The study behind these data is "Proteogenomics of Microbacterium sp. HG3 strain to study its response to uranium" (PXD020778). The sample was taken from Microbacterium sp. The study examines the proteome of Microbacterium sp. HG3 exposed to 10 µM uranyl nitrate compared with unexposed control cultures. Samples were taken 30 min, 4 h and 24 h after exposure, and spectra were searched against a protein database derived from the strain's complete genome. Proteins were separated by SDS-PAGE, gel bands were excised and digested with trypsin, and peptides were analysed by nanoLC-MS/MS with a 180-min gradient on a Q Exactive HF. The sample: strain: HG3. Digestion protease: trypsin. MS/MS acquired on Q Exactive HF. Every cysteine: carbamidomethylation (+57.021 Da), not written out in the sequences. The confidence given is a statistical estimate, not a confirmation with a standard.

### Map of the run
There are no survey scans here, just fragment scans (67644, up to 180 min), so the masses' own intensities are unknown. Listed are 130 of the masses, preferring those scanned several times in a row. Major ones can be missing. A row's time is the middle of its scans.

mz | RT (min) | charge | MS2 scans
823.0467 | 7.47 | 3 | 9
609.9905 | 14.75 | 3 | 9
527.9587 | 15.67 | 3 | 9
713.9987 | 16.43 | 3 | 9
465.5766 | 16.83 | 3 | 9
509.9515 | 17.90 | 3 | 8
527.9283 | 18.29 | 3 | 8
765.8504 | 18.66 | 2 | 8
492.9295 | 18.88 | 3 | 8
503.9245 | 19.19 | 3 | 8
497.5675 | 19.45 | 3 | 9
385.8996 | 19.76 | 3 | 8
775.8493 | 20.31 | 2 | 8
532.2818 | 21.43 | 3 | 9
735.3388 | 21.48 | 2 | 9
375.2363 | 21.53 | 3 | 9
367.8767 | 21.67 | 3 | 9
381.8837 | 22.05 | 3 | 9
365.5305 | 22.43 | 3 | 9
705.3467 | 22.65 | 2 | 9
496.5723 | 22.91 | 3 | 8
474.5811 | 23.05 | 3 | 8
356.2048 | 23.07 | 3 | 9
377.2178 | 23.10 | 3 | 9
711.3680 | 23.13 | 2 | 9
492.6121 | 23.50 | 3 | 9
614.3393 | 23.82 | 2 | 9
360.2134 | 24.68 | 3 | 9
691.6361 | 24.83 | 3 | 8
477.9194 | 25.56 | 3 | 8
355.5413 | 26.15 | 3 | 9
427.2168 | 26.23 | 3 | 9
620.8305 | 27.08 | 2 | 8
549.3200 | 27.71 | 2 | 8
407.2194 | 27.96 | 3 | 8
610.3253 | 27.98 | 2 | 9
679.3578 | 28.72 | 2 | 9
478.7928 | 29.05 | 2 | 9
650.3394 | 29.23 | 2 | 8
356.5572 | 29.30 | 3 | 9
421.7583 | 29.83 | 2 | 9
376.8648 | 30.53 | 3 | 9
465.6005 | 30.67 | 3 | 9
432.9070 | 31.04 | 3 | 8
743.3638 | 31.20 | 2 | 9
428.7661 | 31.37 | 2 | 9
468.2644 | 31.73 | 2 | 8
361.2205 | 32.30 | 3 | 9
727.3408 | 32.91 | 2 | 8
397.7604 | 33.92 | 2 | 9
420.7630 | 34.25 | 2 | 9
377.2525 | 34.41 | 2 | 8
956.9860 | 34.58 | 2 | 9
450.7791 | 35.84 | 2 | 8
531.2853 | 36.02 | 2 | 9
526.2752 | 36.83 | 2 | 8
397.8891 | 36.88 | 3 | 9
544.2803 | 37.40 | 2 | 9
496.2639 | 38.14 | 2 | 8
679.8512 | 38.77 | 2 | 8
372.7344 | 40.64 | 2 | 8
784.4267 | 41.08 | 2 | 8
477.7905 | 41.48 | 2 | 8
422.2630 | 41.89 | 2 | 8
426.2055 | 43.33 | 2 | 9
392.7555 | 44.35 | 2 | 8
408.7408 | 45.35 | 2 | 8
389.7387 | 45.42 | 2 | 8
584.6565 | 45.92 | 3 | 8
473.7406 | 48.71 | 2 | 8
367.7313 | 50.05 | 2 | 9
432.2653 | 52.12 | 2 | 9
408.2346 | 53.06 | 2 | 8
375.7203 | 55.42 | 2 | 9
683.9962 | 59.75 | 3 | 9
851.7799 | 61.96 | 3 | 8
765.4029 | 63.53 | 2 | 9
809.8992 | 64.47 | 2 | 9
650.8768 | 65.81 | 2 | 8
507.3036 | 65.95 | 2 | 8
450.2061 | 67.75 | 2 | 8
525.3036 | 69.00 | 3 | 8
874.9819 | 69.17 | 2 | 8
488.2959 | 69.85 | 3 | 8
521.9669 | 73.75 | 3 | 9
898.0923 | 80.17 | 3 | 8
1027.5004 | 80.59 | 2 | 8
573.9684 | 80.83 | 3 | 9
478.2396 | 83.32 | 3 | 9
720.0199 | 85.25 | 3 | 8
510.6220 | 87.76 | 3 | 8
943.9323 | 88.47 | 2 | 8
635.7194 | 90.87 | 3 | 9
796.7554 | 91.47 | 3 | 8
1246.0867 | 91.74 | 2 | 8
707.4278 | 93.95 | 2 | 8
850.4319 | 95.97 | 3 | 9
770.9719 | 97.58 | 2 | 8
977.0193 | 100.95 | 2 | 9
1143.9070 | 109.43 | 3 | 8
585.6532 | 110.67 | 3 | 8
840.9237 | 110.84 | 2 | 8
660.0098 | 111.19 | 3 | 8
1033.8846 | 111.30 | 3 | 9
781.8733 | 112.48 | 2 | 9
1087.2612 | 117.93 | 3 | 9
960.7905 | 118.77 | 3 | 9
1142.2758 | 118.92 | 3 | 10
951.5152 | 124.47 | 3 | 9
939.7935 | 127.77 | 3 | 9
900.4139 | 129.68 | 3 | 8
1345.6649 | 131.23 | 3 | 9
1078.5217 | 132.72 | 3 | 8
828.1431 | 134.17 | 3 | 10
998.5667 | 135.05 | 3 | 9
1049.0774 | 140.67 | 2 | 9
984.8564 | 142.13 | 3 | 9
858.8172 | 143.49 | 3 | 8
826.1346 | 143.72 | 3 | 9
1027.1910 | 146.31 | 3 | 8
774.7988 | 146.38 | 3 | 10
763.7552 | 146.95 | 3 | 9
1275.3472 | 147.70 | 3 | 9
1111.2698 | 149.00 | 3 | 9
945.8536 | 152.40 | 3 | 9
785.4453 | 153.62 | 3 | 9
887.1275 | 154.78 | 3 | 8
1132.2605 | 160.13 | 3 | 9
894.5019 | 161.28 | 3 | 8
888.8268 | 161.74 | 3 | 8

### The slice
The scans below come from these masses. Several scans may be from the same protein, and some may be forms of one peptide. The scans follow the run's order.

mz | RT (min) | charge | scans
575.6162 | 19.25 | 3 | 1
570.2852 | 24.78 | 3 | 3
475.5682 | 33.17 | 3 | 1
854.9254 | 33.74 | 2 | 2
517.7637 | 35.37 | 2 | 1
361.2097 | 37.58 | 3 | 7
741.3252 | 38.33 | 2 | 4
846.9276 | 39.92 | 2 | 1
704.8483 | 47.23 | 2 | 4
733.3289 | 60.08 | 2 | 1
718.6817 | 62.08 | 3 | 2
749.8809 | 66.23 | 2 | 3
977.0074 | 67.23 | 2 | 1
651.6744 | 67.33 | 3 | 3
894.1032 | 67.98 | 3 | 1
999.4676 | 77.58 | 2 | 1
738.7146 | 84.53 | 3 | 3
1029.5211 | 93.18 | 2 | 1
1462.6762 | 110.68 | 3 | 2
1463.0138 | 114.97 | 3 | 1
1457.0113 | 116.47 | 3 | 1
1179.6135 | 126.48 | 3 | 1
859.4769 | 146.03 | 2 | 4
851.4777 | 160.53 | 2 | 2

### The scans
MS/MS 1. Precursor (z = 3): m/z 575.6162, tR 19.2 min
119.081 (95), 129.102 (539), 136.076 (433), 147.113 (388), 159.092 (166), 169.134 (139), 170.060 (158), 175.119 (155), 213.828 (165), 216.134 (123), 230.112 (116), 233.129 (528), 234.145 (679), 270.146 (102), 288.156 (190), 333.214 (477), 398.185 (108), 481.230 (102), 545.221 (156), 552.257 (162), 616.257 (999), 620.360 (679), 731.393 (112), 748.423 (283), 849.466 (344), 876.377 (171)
Matched peaks:
  616.257 b5+
  234.145 y2+
  620.360 y6+
  129.102 y1-H2O+
  233.129 a2+
  333.214 y3+
  136.076 immonium Y
  147.113 y1+
  849.466 y8+
  748.423 y7+
  288.156 internal-SSI
  876.377 b7+
  552.257 b5-CH4SO+
  545.221 b4+
  216.134 y2-H2O+
  230.112 internal-TQ
  731.393 y7-NH3+
  398.185 b3+
  270.146 internal-SSI-H2O
Candidate sequences:
1. M[Oxidation]IHM[Oxidation]APYTQSSIVSK (99%)

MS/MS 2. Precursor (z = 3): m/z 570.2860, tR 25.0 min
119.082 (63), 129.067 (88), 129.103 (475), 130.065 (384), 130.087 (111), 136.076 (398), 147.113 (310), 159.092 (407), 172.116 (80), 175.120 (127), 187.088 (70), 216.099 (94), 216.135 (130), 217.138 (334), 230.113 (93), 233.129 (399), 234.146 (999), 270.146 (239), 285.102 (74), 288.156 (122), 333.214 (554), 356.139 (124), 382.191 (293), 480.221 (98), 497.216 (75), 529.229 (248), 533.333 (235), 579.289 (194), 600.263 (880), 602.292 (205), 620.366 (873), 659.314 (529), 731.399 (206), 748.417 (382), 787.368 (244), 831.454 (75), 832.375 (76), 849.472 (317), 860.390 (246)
Relative to scan 1, this peptide measures about 15.99 Da lighter. Recurring here: scan 1's y1+, y2+, y3+, y6+, y7+ and y8+. Shifted by that mass: scan 1's b3+ to 382.191, b4+ to 529.229, b5+ to 600.263, b7+ to 860.390.
Matched peaks:
  234.146 y2+
  600.263 b5+
  620.366 y6+
  333.214 y3+
  129.103 y1-H2O+
  136.076 immonium Y
  748.417 y7+
  217.138 a2+
  849.472 y8+
  147.113 y1+
  382.191 b3+
  529.229 b4+
  860.390 b7+
  270.146 internal-SSI-H2O
  533.333 y5+
  731.399 y7-NH3+
  216.135 y2-H2O+
  356.139 internal-HM[Oxidation]A
  288.156 internal-SSI
  130.087 y1-NH3+
  216.099 internal-QS
  230.113 internal-TQ
  831.454 y8-H2O+
  285.102 internal-HM[Oxidation]
Candidate sequences:
1. MIHM[Oxidation]APYTQSSIVSK (90%)
2. M[Oxidation]IHMAPYTQSSIVSK (5%)
The peaks do not settle the modification site.
Likely co-fragmented peptide: GHDAVVWSAGAGGGSPER, 3+, precursor 570.60. Ions: y1+ 175.120, b5+ 480.221, b6+ 579.289, y6+ 602.292, y7+ 659.314, y9+ 787.368

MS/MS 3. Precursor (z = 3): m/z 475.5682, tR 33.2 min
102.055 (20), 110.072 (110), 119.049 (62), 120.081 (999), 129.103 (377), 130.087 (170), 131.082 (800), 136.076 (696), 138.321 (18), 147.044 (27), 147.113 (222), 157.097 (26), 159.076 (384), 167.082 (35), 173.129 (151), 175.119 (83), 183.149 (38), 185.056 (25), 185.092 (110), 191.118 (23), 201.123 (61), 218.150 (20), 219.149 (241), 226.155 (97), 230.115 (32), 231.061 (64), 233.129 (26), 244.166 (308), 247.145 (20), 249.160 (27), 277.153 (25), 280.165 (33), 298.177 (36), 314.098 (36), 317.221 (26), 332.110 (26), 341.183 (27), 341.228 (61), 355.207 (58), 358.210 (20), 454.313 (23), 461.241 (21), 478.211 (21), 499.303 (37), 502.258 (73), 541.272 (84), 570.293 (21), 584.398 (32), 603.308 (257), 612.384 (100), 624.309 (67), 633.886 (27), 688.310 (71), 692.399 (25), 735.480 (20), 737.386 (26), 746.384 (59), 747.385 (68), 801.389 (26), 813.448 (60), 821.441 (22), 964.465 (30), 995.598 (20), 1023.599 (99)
Matched peaks:
  136.076 immonium Y
  129.103 y1-H2O+
  147.113 y1+
  130.087 y1-NH3+
  110.072 immonium H
  541.272 y5+
  688.310 y6+
  624.309 b5+
  201.123 y2-NH3+
  355.207 y3+
  298.177 internal-PSI
  280.165 internal-PSI-H2O
  964.465 y8+
  737.386 b6+
  801.389 y7+
  233.129 a2+
  461.241 b4+
  218.150 y2+
  102.055 immonium E
Candidate sequences:
1. YPSIYLM[Oxidation]GEHAK (99%)
Likely co-fragmented peptide: SAAIRIPITGSNPK, 3+, precursor 475.61. Ions: b2+ 159.076, b3+ 230.115, y2+ 244.166, y3+ 358.210, b5+ 499.303, y6+ 603.308, b6+ 612.384, y8+ 813.448

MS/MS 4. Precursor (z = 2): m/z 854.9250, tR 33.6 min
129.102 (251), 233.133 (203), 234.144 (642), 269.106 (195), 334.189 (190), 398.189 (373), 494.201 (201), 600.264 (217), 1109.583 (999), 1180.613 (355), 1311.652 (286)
Compared with scan 1, this peptide measures about 15.99 Da lighter. Recurring here: scan 1's b3+ and y2+. Shifted by that mass: that scan's b5+ to 600.264.
Matched peaks:
  1109.583 y10+
  234.144 y2+
  398.189 b3+
  1180.613 y11+
  1311.652 y12+
  129.102 y1-H2O+
  600.264 b5+
  233.133 a2+
  269.106 internal-HM
  334.189 b3-CH4SO+
Candidate sequences:
1. M[Oxidation]IHMAPYTQSSIVSK (90%)

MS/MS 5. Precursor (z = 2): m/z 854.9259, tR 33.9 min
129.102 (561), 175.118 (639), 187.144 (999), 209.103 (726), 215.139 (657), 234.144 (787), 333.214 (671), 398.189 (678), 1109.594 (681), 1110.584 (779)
The same precursor as scan 4 and at about the same time. The peaks in common include scan 4's b3+, y2+ and y10+.
Matched peaks:
  234.144 y2+
  1109.594 y10+
  398.189 b3+
  333.214 y3+
  129.102 y1-H2O+
Candidate sequences:
1. M[Oxidation]IHMAPYTQSSIVSK (85%)

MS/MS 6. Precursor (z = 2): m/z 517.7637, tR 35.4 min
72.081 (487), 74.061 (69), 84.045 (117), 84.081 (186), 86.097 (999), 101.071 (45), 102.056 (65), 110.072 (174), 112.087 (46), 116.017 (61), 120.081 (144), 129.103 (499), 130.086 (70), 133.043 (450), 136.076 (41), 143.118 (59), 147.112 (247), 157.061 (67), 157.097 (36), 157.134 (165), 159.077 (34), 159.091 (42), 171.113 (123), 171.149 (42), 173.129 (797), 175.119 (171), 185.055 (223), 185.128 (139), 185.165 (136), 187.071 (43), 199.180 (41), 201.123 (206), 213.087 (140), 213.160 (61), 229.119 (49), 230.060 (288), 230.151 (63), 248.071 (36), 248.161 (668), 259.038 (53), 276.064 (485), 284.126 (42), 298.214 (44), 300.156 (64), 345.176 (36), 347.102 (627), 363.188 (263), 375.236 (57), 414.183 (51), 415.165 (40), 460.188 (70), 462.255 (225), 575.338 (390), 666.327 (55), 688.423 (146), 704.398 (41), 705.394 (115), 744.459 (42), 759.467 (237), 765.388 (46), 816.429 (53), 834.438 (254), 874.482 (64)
Matched peaks:
  86.097 immonium L/I
  248.161 y2+
  347.102 b3+
  129.103 y1-H2O+
  72.081 immonium V
  276.064 b2+
  133.043 a1+
  575.338 y5+
  363.188 y3+
  147.112 y1+
  759.467 y7+
  462.255 y4+
  84.081 immonium K-NH3
  157.134 internal-AL-CO
  688.423 y6+
  185.128 internal-AL
  185.165 internal-LV-CO
  130.086 y1-NH3+
  460.188 b4+
  74.061 immonium T
  300.156 internal-DAL
  874.482 y8+
  230.151 y2-H2O+
  213.160 internal-LV
  298.214 internal-ALL
  187.071 internal-DA
  248.071 a2+
  345.176 y3-H2O+
  159.077 internal-DA-CO
Candidate sequences:
1. CDALLVDTK (99%)

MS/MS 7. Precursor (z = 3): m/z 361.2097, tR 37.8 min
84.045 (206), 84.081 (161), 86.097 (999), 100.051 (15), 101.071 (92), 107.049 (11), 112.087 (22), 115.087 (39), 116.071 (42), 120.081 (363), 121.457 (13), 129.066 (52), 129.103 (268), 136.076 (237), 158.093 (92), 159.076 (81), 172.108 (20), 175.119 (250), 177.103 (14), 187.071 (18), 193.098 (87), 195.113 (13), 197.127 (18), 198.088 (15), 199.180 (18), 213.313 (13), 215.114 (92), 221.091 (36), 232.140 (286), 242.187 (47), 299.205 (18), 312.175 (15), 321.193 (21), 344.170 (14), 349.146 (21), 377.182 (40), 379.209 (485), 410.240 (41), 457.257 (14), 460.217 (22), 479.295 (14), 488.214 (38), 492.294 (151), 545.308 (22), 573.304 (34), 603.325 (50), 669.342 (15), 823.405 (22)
Matched peaks:
  86.097 immonium L/I
  379.209 y3+
  120.081 immonium F
  232.140 y2+
  175.119 y1+
  136.076 immonium Y
  84.045 immonium Q-NH3
  84.081 immonium K-NH3
  492.294 y4+
  101.071 immonium Q
  215.114 y2-NH3+
  158.093 y1-NH3+
  193.098 internal-GY-CO
  603.325 y5-NH3+
  242.187 b2+
  221.091 internal-GY
  573.304 b5-NH3+
  823.405 y7-NH3+
  112.087 immonium R-NH3
  299.205 b3+
Candidate sequences:
1. LKGYQLFGR (98%)

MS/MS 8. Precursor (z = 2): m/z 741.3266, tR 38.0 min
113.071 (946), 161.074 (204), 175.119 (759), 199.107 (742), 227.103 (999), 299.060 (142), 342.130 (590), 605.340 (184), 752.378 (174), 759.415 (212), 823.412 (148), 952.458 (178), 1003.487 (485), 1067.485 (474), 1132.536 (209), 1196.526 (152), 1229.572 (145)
Matched peaks:
  175.119 y1+
  342.130 internal-PED
  1003.487 y9-CH4SO+
  1067.485 y9+
  759.415 y7-CH4SO+
  1132.536 y10-CH4SO+
  161.074 a2+
  605.340 y5+
  952.458 y8+
  752.378 y6+
  1196.526 y10+
  823.412 y7+
Candidate sequences:
1. GMPEDEAM[Oxidation]AM[Oxidation]IVR (99%)

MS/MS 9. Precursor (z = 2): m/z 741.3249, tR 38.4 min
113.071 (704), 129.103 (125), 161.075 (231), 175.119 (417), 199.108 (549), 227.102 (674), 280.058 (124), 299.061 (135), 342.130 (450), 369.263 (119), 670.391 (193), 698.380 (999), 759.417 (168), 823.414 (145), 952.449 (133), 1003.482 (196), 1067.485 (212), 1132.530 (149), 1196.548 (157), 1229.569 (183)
Same precursor as scan 8 and at about the same time. The peaks in common include that scan's y1+, y7+, y8+ and y9+.
Matched peaks:
  342.130 internal-PED
  175.119 y1+
  161.075 a2+
  1067.485 y9+
  1003.482 y9-CH4SO+
  759.417 y7-CH4SO+
  1132.530 y10-CH4SO+
  823.414 y7+
  952.449 y8+
  369.263 y3-H2O+
Candidate sequences:
1. GMPEDEAM[Oxidation]AM[Oxidation]IVR (90%)

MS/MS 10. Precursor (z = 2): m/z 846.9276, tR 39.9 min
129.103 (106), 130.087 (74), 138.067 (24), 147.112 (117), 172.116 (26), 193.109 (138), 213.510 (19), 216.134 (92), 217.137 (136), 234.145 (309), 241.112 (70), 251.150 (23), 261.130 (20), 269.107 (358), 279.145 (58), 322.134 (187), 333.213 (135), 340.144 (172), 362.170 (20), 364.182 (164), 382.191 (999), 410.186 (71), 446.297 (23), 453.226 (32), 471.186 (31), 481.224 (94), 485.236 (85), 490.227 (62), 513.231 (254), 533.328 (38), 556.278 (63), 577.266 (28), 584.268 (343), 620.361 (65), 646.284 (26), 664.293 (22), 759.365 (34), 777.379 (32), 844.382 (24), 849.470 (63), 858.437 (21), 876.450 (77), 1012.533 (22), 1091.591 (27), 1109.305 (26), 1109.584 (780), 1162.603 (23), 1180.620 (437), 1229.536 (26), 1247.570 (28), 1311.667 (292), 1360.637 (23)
Against scan 4, this peptide measures about 15.99 Da lighter. Recurring here: that scan's y2+, y10+, y11+ and y12+. Moved by the same mass: that scan's b3+ to 382.191, b5+ to 584.268.
Matched peaks:
  382.191 b3+
  1109.584 y10+
  1180.620 y11+
  269.107 internal-HM
  584.268 b5+
  234.145 y2+
  1311.667 y12+
  513.231 b4+
  340.144 internal-HMA
  364.182 b3-H2O+
  217.137 a2+
  333.213 y3+
  147.112 y1+
  129.103 y1-H2O+
  216.134 y2-H2O+
  485.236 a4+
  130.087 y1-NH3+
  241.112 internal-HM-CO
  620.361 y6+
  849.470 y8+
  490.227 internal-PYTQ
  533.328 y5+
  453.226 internal-IHMA
  577.266 internal-PYTQS
  1229.536 b11-H2O+
  844.382 b7+
  1360.637 b12+
  251.150 internal-IH
  1162.603 y11-H2O+
  446.297 y4+
  1012.533 y9+
  664.293 internal-PYTQSS
  362.170 internal-PYT
Candidate sequences:
1. MIHMAPYTQSSIVSK (99%)

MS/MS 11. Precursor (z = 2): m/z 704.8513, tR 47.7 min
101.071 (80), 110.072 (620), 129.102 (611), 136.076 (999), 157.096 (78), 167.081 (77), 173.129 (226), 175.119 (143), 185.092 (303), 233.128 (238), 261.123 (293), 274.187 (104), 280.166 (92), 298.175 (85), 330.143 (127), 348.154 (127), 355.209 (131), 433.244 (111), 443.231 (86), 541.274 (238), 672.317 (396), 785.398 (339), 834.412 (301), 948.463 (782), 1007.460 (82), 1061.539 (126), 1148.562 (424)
Relative to scan 3, the neutral mass is about 15.99 Da lighter. Recurring here: that scan's y3+ and y5+. Moved by the same mass: scan 3's y6+ to 672.317, y7+ to 785.398, y8+ to 948.463.
Matched peaks:
  136.076 immonium Y
  948.463 y8+
  110.072 immonium H
  129.102 y1-H2O+
  1148.562 y10+
  672.317 y6+
  785.398 y7+
  185.092 internal-PS
  261.123 b2+
  233.128 a2+
  541.274 y5+
  355.209 y3+
  348.154 b3+
  330.143 b3-H2O+
  1061.539 y9+
  280.166 internal-PSI-H2O
  443.231 b4-H2O+
  298.175 internal-PSI
  157.096 internal-PS-CO
  167.081 internal-PS-H2O
Candidate sequences:
1. YPSIYLMGEHAK (99%)

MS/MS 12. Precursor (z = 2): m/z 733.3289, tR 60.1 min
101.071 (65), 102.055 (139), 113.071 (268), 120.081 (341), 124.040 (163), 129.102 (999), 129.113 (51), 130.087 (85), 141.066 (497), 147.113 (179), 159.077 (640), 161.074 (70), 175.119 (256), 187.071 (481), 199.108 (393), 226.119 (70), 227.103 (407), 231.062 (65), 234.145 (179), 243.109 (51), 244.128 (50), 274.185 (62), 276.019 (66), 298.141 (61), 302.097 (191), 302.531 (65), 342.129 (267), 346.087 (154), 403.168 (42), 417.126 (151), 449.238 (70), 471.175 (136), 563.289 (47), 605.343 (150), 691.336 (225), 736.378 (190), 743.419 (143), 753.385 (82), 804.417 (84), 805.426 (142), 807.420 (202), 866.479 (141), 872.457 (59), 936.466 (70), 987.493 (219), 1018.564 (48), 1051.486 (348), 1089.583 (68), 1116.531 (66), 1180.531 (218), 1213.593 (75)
Compared with scan 9, the neutral mass is about 15.99 Da lighter. Shared peaks include that scan's y1+. Moved by the same mass: that scan's y7+ to 807.420, y8+ to 936.466, y9+ to 1051.486.
Matched peaks:
  1051.486 y9+
  175.119 y1+
  987.493 y9-CH4SO+
  1180.531 y10+
  807.420 y7+
  736.378 y6+
  605.343 y5+
  743.419 y7-CH4SO+
  102.055 immonium E
  1213.593 y11-CH4SO+
  936.466 y8+
  161.074 a2+
  1116.531 y10-CH4SO+
  274.185 y2+
  129.113 immonium R
Candidate sequences:
1. GMPEDEAMAM[Oxidation]IVR (98%)

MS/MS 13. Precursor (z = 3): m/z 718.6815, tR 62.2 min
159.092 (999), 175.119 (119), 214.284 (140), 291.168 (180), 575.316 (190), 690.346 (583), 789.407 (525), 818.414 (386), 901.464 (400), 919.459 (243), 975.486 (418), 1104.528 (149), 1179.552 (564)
Matched peaks:
  159.092 immonium W
  1179.552 b11+
  789.407 y8+
  975.486 y9+
  818.414 b8+
  919.459 b9+
  575.316 y6+
  291.168 y3+
  1104.528 y10+
Candidate sequences:
1. RAVAYEGATMEWVDGNIGSK (90%)

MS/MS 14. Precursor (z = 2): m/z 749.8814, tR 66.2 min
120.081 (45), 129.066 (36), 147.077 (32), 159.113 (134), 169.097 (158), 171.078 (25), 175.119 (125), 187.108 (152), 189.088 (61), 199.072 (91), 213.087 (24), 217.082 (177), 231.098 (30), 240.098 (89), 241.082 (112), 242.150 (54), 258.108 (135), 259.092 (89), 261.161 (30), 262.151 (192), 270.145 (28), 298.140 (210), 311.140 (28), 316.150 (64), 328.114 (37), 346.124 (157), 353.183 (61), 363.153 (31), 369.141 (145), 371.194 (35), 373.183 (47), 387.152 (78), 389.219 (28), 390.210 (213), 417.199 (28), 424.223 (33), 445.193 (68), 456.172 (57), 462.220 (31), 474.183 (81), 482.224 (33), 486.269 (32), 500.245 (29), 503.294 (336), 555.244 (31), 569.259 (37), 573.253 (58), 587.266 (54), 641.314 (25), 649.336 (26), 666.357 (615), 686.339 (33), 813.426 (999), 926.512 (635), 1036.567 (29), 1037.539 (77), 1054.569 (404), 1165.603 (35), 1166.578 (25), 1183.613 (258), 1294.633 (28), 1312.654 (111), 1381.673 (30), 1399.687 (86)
Matched peaks:
  813.426 y6+
  926.512 y7+
  666.357 y5+
  1054.569 y8+
  503.294 y4+
  1183.613 y9+
  390.210 y3+
  298.140 b3-H2O+
  262.151 y2+
  217.082 internal-SE
  169.097 b2-H2O+
  346.124 internal-SEE
  187.108 b2+
  369.141 internal-EEQ-H2O
  258.108 internal-EQ
  159.113 a2+
  175.119 y1+
  241.082 internal-EE-H2O
  1312.654 y10+
  199.072 internal-SE-H2O
  240.098 internal-EQ-H2O
  259.092 internal-EE
  1399.687 y11+
  474.183 internal-SEEQ
  387.152 internal-EEQ
  1037.539 y8-NH3+
  445.193 b4+
  316.150 b3+
  189.088 internal-SE-CO
  353.183 internal-EQL-H2O
  573.253 b5+
  242.150 internal-QL
  373.183 y3-NH3+
  120.081 immonium F
  328.114 internal-SEE-H2O
  1165.603 y9-H2O+
  371.194 internal-EQL
  686.339 b6+
  424.223 internal-LFY
  486.269 y4-NH3+
  555.244 b5-H2O+
  231.098 internal-EE-CO
  1381.673 y11-H2O+
  261.161 internal-LF
  1036.567 y8-H2O+
  311.140 internal-FY
  417.199 a4+
  1294.633 y10-H2O+
  389.219 internal-QLF
  649.336 y5-NH3+
  1166.578 y9-NH3+
Candidate sequences:
1. VSEEQLFYLQSR (99%)

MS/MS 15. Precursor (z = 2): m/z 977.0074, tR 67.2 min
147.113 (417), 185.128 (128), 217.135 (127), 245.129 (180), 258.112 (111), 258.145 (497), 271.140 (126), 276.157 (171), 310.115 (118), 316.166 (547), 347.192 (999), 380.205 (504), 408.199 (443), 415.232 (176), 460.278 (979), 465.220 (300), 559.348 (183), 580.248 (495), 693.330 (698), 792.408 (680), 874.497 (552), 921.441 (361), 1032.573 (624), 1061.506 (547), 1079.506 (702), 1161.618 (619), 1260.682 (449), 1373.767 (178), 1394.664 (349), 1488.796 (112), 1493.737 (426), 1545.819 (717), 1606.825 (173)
Matched peaks:
  347.192 y3+
  460.278 y4+
  1545.819 y15+
  1079.506 b11+
  693.330 b7+
  792.408 b8+
  1032.573 y10+
  1161.618 y11+
  874.497 y8+
  1061.506 b11-H2O+
  316.166 internal-PFA
  380.205 a4+
  258.145 y2-H2O+
  580.248 b6+
  1260.682 y12+
  408.199 b4+
  1493.737 b15+
  147.113 y1+
  921.441 b9+
  1394.664 b14+
  465.220 b5+
  559.348 y5+
  245.129 internal-PF
  1373.767 y13+
  415.232 internal-PFAV
  1606.825 b16+
  276.157 y2+
  185.128 internal-IA
  217.135 internal-PF-CO
  271.140 b3+
  310.115 internal-HGD
  1488.796 y14+
Candidate sequences:
1. AAQHGDLVEGTPFAVIAEK (99%)

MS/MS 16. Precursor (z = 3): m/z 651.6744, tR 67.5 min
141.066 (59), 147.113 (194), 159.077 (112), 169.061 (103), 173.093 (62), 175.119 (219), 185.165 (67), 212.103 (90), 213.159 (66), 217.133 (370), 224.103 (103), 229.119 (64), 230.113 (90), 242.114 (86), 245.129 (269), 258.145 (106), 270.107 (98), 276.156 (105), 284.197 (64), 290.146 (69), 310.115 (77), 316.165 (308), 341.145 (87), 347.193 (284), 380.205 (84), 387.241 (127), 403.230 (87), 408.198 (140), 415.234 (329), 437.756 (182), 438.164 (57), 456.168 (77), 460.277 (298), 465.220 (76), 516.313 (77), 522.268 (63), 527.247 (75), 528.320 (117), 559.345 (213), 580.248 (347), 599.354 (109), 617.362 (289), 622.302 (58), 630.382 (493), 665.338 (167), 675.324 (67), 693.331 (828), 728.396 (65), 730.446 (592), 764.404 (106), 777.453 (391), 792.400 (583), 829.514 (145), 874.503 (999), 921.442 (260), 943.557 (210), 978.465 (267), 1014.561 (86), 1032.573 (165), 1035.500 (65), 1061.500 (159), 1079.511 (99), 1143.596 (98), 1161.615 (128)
The same neutral mass as scan 15, at another charge and at about the same time. Recurring here: scan 15's y1+, y2+, y3+, y4+, y5+, y8+, y10+ and y11+.
Matched peaks:
  874.503 y8+
  693.331 b7+
  792.400 b8+
  630.382 y6+
  777.453 y7+
  217.133 internal-PF-CO
  580.248 b6+
  415.234 internal-PFAV
  316.165 internal-PFA
  460.277 y4+
  347.193 y3+
  245.129 internal-PF
  978.465 b10+
  921.442 b9+
  559.345 y5+
  147.113 y1+
  437.756 y8++
  665.338 a7+
  1032.573 y10+
  1061.500 b11-H2O+
  408.198 b4+
  1161.615 y11+
  528.320 internal-PFAVI
  159.077 internal-GT
  599.354 internal-PFAVIA
  764.404 y15-H2O++
  258.145 y2-H2O+
  276.156 y2+
  1079.511 b11+
  1143.596 y11-H2O+
  1014.561 y10-H2O+
  380.205 a4+
  310.115 internal-HGD
  465.220 b5+
  185.165 internal-LV-CO
  675.324 b7-H2O+
  213.159 internal-LV
  229.119 internal-DL
  284.197 internal-AVI
  141.066 internal-GT-H2O
Candidate sequences:
1. AAQHGDLVEGTPFAVIAEK (99%)

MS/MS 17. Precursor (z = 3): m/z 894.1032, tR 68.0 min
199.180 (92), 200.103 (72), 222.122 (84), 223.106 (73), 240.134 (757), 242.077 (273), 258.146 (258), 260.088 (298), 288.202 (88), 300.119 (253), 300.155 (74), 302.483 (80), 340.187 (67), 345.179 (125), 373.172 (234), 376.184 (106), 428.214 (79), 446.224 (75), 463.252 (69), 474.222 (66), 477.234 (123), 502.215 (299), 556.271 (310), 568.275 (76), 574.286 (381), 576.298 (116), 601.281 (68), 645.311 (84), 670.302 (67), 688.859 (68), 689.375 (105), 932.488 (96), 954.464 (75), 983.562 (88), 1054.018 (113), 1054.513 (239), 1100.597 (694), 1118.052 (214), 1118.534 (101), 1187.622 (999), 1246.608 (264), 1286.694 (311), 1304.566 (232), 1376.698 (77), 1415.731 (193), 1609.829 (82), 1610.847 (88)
Matched peaks:
  574.286 b5+
  556.271 b5-H2O+
  1246.608 y20++
  300.119 b3-H2O+
  1054.513 y17++ iso1
  1304.566 b11+
  1118.052 y18++
  1054.018 y17++
  645.311 b6+
  428.214 b4-H2O+
  1376.698 y11+
  568.275 y4+
  954.464 y15++
  446.224 b4+
  688.859 y11++
Candidate sequences:
1. STEKQAQTWEDLPAEIRETYER (90%)

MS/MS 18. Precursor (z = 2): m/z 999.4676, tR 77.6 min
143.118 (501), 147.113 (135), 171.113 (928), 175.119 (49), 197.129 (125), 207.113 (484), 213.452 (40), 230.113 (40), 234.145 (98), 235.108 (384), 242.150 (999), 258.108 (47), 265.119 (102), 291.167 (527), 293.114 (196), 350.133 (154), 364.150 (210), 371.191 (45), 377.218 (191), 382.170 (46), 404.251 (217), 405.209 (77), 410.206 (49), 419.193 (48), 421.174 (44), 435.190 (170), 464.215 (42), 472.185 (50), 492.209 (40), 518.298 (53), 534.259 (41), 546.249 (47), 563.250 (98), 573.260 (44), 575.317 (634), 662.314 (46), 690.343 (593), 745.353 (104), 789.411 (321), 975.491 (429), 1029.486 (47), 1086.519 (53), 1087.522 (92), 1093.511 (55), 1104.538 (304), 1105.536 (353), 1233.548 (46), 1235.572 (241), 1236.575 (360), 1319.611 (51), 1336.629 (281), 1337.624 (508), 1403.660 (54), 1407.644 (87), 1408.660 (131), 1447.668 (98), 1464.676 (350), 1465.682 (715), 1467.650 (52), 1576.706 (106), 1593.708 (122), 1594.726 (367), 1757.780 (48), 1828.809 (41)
Against scan 13, the neutral mass is about 156.10 Da lighter. Recurring here: scan 13's y3+, y6+, y8+, y9+ and y10+. Moved by the same mass: that scan's b8+ to 662.314 (b7+ here).
Matched peaks:
  242.150 b3+
  171.113 b2+
  575.317 y6+
  690.343 y7+
  291.167 y3+
  143.118 a2+
  207.113 internal-AY-CO
  975.491 y9+
  235.108 internal-AY
  1236.575 y11+ iso1
  1105.536 y10+ iso1
  1464.676 y14+
  789.411 y8+
  1104.538 y10+
  1336.629 y12+
  1235.572 y11+
  404.251 y4+
  364.150 internal-AYE
  293.114 internal-YE
  377.218 a4+
  350.133 internal-YEG
  147.113 y1+
  1408.660 y13+ iso1
  1593.708 y15+
  1576.706 y15-NH3+
  745.353 b8-H2O+
  265.119 internal-YE-CO
  1447.668 y14-NH3+
  234.145 y2+
  1407.644 y13+
  405.209 b4+
  518.298 y5+
  1086.519 y10-H2O+
  1319.611 y12-NH3+
  258.108 internal-EGA
  662.314 b7+
  573.260 b6-H2O+
  421.174 internal-AYEG
  534.259 b5+
  230.113 internal-GAT
Candidate sequences:
1. AVAYEGATMEWVDGNIGSK (99%)

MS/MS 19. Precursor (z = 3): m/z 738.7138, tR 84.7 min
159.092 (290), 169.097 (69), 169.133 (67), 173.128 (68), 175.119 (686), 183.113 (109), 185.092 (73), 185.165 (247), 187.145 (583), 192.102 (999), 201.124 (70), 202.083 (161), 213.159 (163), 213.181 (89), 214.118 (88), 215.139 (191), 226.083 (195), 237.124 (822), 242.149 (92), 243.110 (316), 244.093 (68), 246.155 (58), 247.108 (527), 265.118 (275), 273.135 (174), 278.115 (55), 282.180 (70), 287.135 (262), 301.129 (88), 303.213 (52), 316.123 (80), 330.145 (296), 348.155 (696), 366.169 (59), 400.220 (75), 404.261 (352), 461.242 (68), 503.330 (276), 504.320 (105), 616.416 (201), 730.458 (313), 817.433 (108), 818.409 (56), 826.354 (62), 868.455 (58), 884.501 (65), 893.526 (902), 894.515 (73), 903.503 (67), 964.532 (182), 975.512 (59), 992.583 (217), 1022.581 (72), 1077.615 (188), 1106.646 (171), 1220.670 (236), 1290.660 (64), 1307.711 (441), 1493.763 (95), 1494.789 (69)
Matched peaks:
  893.526 y7+
  237.124 a2+
  348.155 b3-H2O+
  175.119 y1+
  187.145 internal-TI-CO
  247.108 b2-H2O+
  1307.711 y11+
  404.261 y3+
  243.110 internal-QN
  730.458 y6+
  159.092 immonium W
  503.330 y4+
  265.118 b2+
  185.165 internal-LV-CO
  1220.670 y10+
  992.583 y8+
  616.416 y5+
  215.139 internal-TI
  273.135 internal-NW-CO
  1106.646 y9+
  213.159 internal-LV
  202.083 internal-SN
  183.113 internal-VT-H2O
  1493.763 y12+
  242.149 internal-IQ
  301.129 internal-NW
  214.118 internal-NV
  316.123 internal-SNN
  201.124 internal-VT
  173.128 internal-VT-CO
  461.242 b4-H2O+
  1290.660 y11-NH3+
  975.512 y16++
  366.169 b3+
  868.455 y14++
  278.115 internal-YN
  303.213 y2+
Candidate sequences:
1. YTTIQNWSNNVYNLVTKR (99%)

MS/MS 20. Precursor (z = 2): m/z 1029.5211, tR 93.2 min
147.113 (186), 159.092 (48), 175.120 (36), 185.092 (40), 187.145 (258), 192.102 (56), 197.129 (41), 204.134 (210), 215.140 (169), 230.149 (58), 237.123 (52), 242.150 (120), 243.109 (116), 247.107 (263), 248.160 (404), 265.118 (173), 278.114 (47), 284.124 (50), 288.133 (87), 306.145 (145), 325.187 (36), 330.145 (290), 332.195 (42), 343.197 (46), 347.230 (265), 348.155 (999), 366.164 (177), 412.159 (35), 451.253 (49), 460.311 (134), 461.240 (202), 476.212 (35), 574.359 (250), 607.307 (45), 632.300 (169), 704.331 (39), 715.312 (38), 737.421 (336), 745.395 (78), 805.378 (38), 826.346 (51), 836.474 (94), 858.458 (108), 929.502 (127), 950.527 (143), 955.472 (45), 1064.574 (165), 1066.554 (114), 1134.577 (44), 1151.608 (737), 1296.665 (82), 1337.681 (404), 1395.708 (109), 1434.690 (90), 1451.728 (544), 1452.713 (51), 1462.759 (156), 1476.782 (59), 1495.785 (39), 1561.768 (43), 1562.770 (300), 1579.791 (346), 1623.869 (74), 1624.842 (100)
Against scan 19, this peptide measures about 156.09 Da lighter. Recurring here: scan 19's b2+ and b3+. Shifted by that mass: scan 19's y4+ to 347.230 (y3+ here), y6+ to 574.359 (y5+ here), y7+ to 737.421 (y6+ here), y8+ to 836.474 (y7+ here), y10+ to 1064.574 (y9+ here).
Matched peaks:
  348.155 b3-H2O+
  1151.608 y10+
  1451.728 y12+
  248.160 y2+
  1337.681 y11+
  1579.791 y13+
  737.421 y6+
  1562.770 y13-NH3+
  347.230 y3+
  247.107 b2-H2O+
  187.145 internal-TI-CO
  574.359 y5+
  461.240 b4-H2O+
  147.113 y1+
  366.164 b3+
  265.118 b2+
  215.140 internal-TI
  1064.574 y9+
  950.527 y8+
  460.311 y4+
  242.150 internal-IQ
  243.109 internal-QN
  836.474 y7+
  1434.690 y12-NH3+
  230.149 y2-H2O+
  237.123 a2+
  159.092 immonium W
  278.114 internal-YN
  343.197 internal-TIQ
  607.307 b5+
  1134.577 y10-NH3+
  1561.768 y13-H2O+
  197.129 internal-TI-H2O
  704.331 b6-NH3+
  325.187 internal-TIQ-H2O
Candidate sequences:
1. YTTIQNWSNNVYNLVTK (99%)

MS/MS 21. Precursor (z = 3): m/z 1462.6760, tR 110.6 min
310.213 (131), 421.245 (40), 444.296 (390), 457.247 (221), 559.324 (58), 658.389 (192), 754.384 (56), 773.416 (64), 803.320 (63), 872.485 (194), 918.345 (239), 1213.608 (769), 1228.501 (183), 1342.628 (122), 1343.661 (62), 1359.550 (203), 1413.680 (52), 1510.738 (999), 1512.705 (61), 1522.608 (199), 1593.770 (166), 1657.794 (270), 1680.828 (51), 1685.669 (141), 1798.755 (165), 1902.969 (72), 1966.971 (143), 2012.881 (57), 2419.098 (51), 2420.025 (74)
Matched peaks:
  1510.738 y14+
  1213.608 y11+
  444.296 y4+
  1657.794 y15+
  918.345 b8+
  457.247 internal-PLVM[Oxidation]
  1359.550 b12+
  1522.608 b13+
  872.485 y8+
  658.389 y6+
  1228.501 b11+
  1593.770 y15-CH4SO+
  1798.755 b15+
  1966.971 y18+
  1685.669 b14+
  310.213 internal-PLV
  1342.628 y12+
  773.416 y7+
  803.320 b7+
  559.324 y5+
  2012.881 b17+
  1413.680 y13+
Candidate sequences:
1. MYGGQHEDPNVMYYITLYNEPLVM[Oxidation]PAEPEDVDVDGIVR selected as M+1 (65%)
2. MYGGQHEDPNVMYYITLYN[Deamidated]EPLVM[Oxidation]PAEPEDVDVDGIVR (30%)
The 1 Da shift has two readings: isotope or deamidation.

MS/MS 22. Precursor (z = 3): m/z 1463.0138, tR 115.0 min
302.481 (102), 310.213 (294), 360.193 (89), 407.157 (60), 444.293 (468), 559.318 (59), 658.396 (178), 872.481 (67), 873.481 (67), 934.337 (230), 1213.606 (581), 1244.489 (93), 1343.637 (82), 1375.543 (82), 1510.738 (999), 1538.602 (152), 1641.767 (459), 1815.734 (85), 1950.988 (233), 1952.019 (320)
Matched peaks:
  1510.738 y14+
  1213.606 y11+
  444.293 y4+
  1641.767 y15+
  310.213 internal-PLV
  1950.988 y18+
  934.337 b8+
  658.396 y6+
  1538.602 b13+
  1244.489 b11+
  1375.543 b12+
  872.481 y8+
  873.481 y8+ iso1
  407.157 internal-YNE
  559.318 y5+
Candidate sequences:
1. M[Oxidation]YGGQHEDPNVMYYITLYNEPLVMPAEPEDVDVDGIVR selected as M+2 (85%)

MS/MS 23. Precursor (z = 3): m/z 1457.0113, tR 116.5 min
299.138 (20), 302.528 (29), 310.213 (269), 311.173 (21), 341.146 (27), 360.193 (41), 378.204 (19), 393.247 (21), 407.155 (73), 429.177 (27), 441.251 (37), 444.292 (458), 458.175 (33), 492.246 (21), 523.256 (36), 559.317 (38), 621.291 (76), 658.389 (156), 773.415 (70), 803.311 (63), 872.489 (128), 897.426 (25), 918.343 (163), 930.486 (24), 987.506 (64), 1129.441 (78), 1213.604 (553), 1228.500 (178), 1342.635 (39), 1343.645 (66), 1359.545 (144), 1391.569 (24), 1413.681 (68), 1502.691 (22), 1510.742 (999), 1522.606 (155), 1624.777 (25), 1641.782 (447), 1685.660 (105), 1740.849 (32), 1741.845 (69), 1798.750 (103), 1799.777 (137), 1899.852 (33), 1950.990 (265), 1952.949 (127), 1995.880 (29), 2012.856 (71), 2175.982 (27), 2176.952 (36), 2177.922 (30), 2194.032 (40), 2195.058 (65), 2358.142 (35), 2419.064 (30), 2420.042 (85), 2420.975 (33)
Matched peaks:
  1510.742 y14+
  1213.604 y11+
  444.292 y4+
  1641.782 y15+
  310.213 internal-PLV
  1950.990 y18+
  1228.500 b11+
  918.343 b8+
  658.389 y6+
  1522.606 b13+
  1359.545 b12+
  872.489 y8+
  1685.660 b14+
  1798.750 b15+
  1129.441 b10+
  407.155 internal-YNE
  2012.856 b17+
  773.415 y7+
  1413.681 y13+
  987.506 y9+
  803.311 b7+
  2194.032 y20+
  1342.635 y12+
  559.317 y5+
  441.251 internal-PLVM
  458.175 internal-MYY
  1740.849 y16+
  2419.064 b20+
  1995.880 b17-NH3+
  429.177 internal-MPAE
  341.146 internal-NEP
  2175.982 b18+
  1624.777 y15-NH3+
  311.173 internal-PNV
  492.246 internal-TLYN
  378.204 y7-H2O++
Candidate sequences:
1. MYGGQHEDPNVMYYITLYNEPLVMPAEPEDVDVDGIVR (99%)

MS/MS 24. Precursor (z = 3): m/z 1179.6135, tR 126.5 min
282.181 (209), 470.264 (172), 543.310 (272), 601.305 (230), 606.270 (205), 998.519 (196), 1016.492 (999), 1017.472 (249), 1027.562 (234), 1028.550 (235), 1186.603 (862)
Matched peaks:
  1016.492 y10+
  1186.603 y12+
  601.305 b6+
  282.181 internal-PIA
  606.270 y6+
  470.264 b5+
Candidate sequences:
1. TPTAVMPIEVGGGNSM[Oxidation]IPIAAAALAGLPVVDGDAMGR selected as M+1 (50%)

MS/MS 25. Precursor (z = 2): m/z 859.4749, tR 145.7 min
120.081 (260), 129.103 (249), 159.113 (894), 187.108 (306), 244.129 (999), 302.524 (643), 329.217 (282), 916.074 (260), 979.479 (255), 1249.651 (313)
Matched peaks:
  244.129 b3+
  159.113 a2+
  187.108 b2+
  979.479 y9+
  129.103 y1-H2O+
Candidate sequences:
1. SVGLLAVVDDILSAAM[Oxidation]K (60%)

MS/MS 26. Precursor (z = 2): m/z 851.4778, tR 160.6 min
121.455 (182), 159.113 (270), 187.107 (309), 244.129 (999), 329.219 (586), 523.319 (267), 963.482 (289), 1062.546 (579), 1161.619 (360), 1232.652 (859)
Matched peaks:
  244.129 b3+
  1232.652 y12+
  1062.546 y10+
  1161.619 y11+
  187.107 b2+
  963.482 y9+
  159.113 a2+
  523.319 b6-H2O+
Candidate sequences:
1. SVGLLAVVDDILSAAMK (90%)

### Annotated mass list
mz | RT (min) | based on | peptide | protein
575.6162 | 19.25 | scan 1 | M[Oxidation]IHM[Oxidation]APYTQSSIVSK | sufB
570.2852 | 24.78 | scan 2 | MIHM[Oxidation]APYTQSSIVSK (site uncertain) | sufB
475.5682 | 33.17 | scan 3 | YPSIYLM[Oxidation]GEHAK | sufB
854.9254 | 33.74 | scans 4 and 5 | M[Oxidation]IHMAPYTQSSIVSK | sufB
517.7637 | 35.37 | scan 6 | CDALLVDTK | sufB
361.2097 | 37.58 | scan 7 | LKGYQLFGR | sufB
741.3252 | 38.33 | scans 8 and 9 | GMPEDEAM[Oxidation]AM[Oxidation]IVR | sufB
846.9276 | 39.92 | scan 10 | MIHMAPYTQSSIVSK | sufB
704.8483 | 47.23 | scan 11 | YPSIYLMGEHAK | sufB
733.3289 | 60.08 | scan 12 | GMPEDEAMAM[Oxidation]IVR | sufB
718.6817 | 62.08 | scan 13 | RAVAYEGATMEWVDGNIGSK | sufB
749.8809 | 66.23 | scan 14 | VSEEQLFYLQSR | sufB
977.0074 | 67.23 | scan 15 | AAQHGDLVEGTPFAVIAEK | -
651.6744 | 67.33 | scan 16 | AAQHGDLVEGTPFAVIAEK | -
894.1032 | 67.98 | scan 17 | STEKQAQTWEDLPAEIRETYER | sufB
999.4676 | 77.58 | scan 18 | AVAYEGATMEWVDGNIGSK | sufB
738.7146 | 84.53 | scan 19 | YTTIQNWSNNVYNLVTKR | sufB
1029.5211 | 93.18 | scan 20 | YTTIQNWSNNVYNLVTK | sufB
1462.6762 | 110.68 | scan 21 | MYGGQHEDPNVMYYITLYNEPLVM[Oxidation]PAEPEDVDVDGIVR selected as M+1 (uncertain) | -
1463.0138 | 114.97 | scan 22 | M[Oxidation]YGGQHEDPNVMYYITLYNEPLVMPAEPEDVDVDGIVR selected as M+2 | -
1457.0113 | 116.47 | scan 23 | MYGGQHEDPNVMYYITLYNEPLVMPAEPEDVDVDGIVR | -
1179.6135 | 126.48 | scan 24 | TPTAVMPIEVGGGNSM[Oxidation]IPIAAAALAGLPVVDGDAMGR selected as M+1 (uncertain) | -
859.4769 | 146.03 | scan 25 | SVGLLAVVDDILSAAM[Oxidation]K (uncertain) | DUF808 family protein (A0AAD3X292), if the peptide is right
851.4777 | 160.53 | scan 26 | SVGLLAVVDDILSAAMK | DUF808 family protein (A0AAD3X292)

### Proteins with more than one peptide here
- Scans 1, 2, 3, 4, 5, 6, 7, 8, 9, 10, 11, 12, 13, 14, 17, 18, 19 and 20: 11 peptides of Fe-S cluster assembly protein SufB (sufB, A0ACD4BAD8, Microbacterium maritypicum). These scans cover residues 58-66, 90-111, 265-301, 306-317, 338-352, 382-390 and 417-441 of its 472 residues.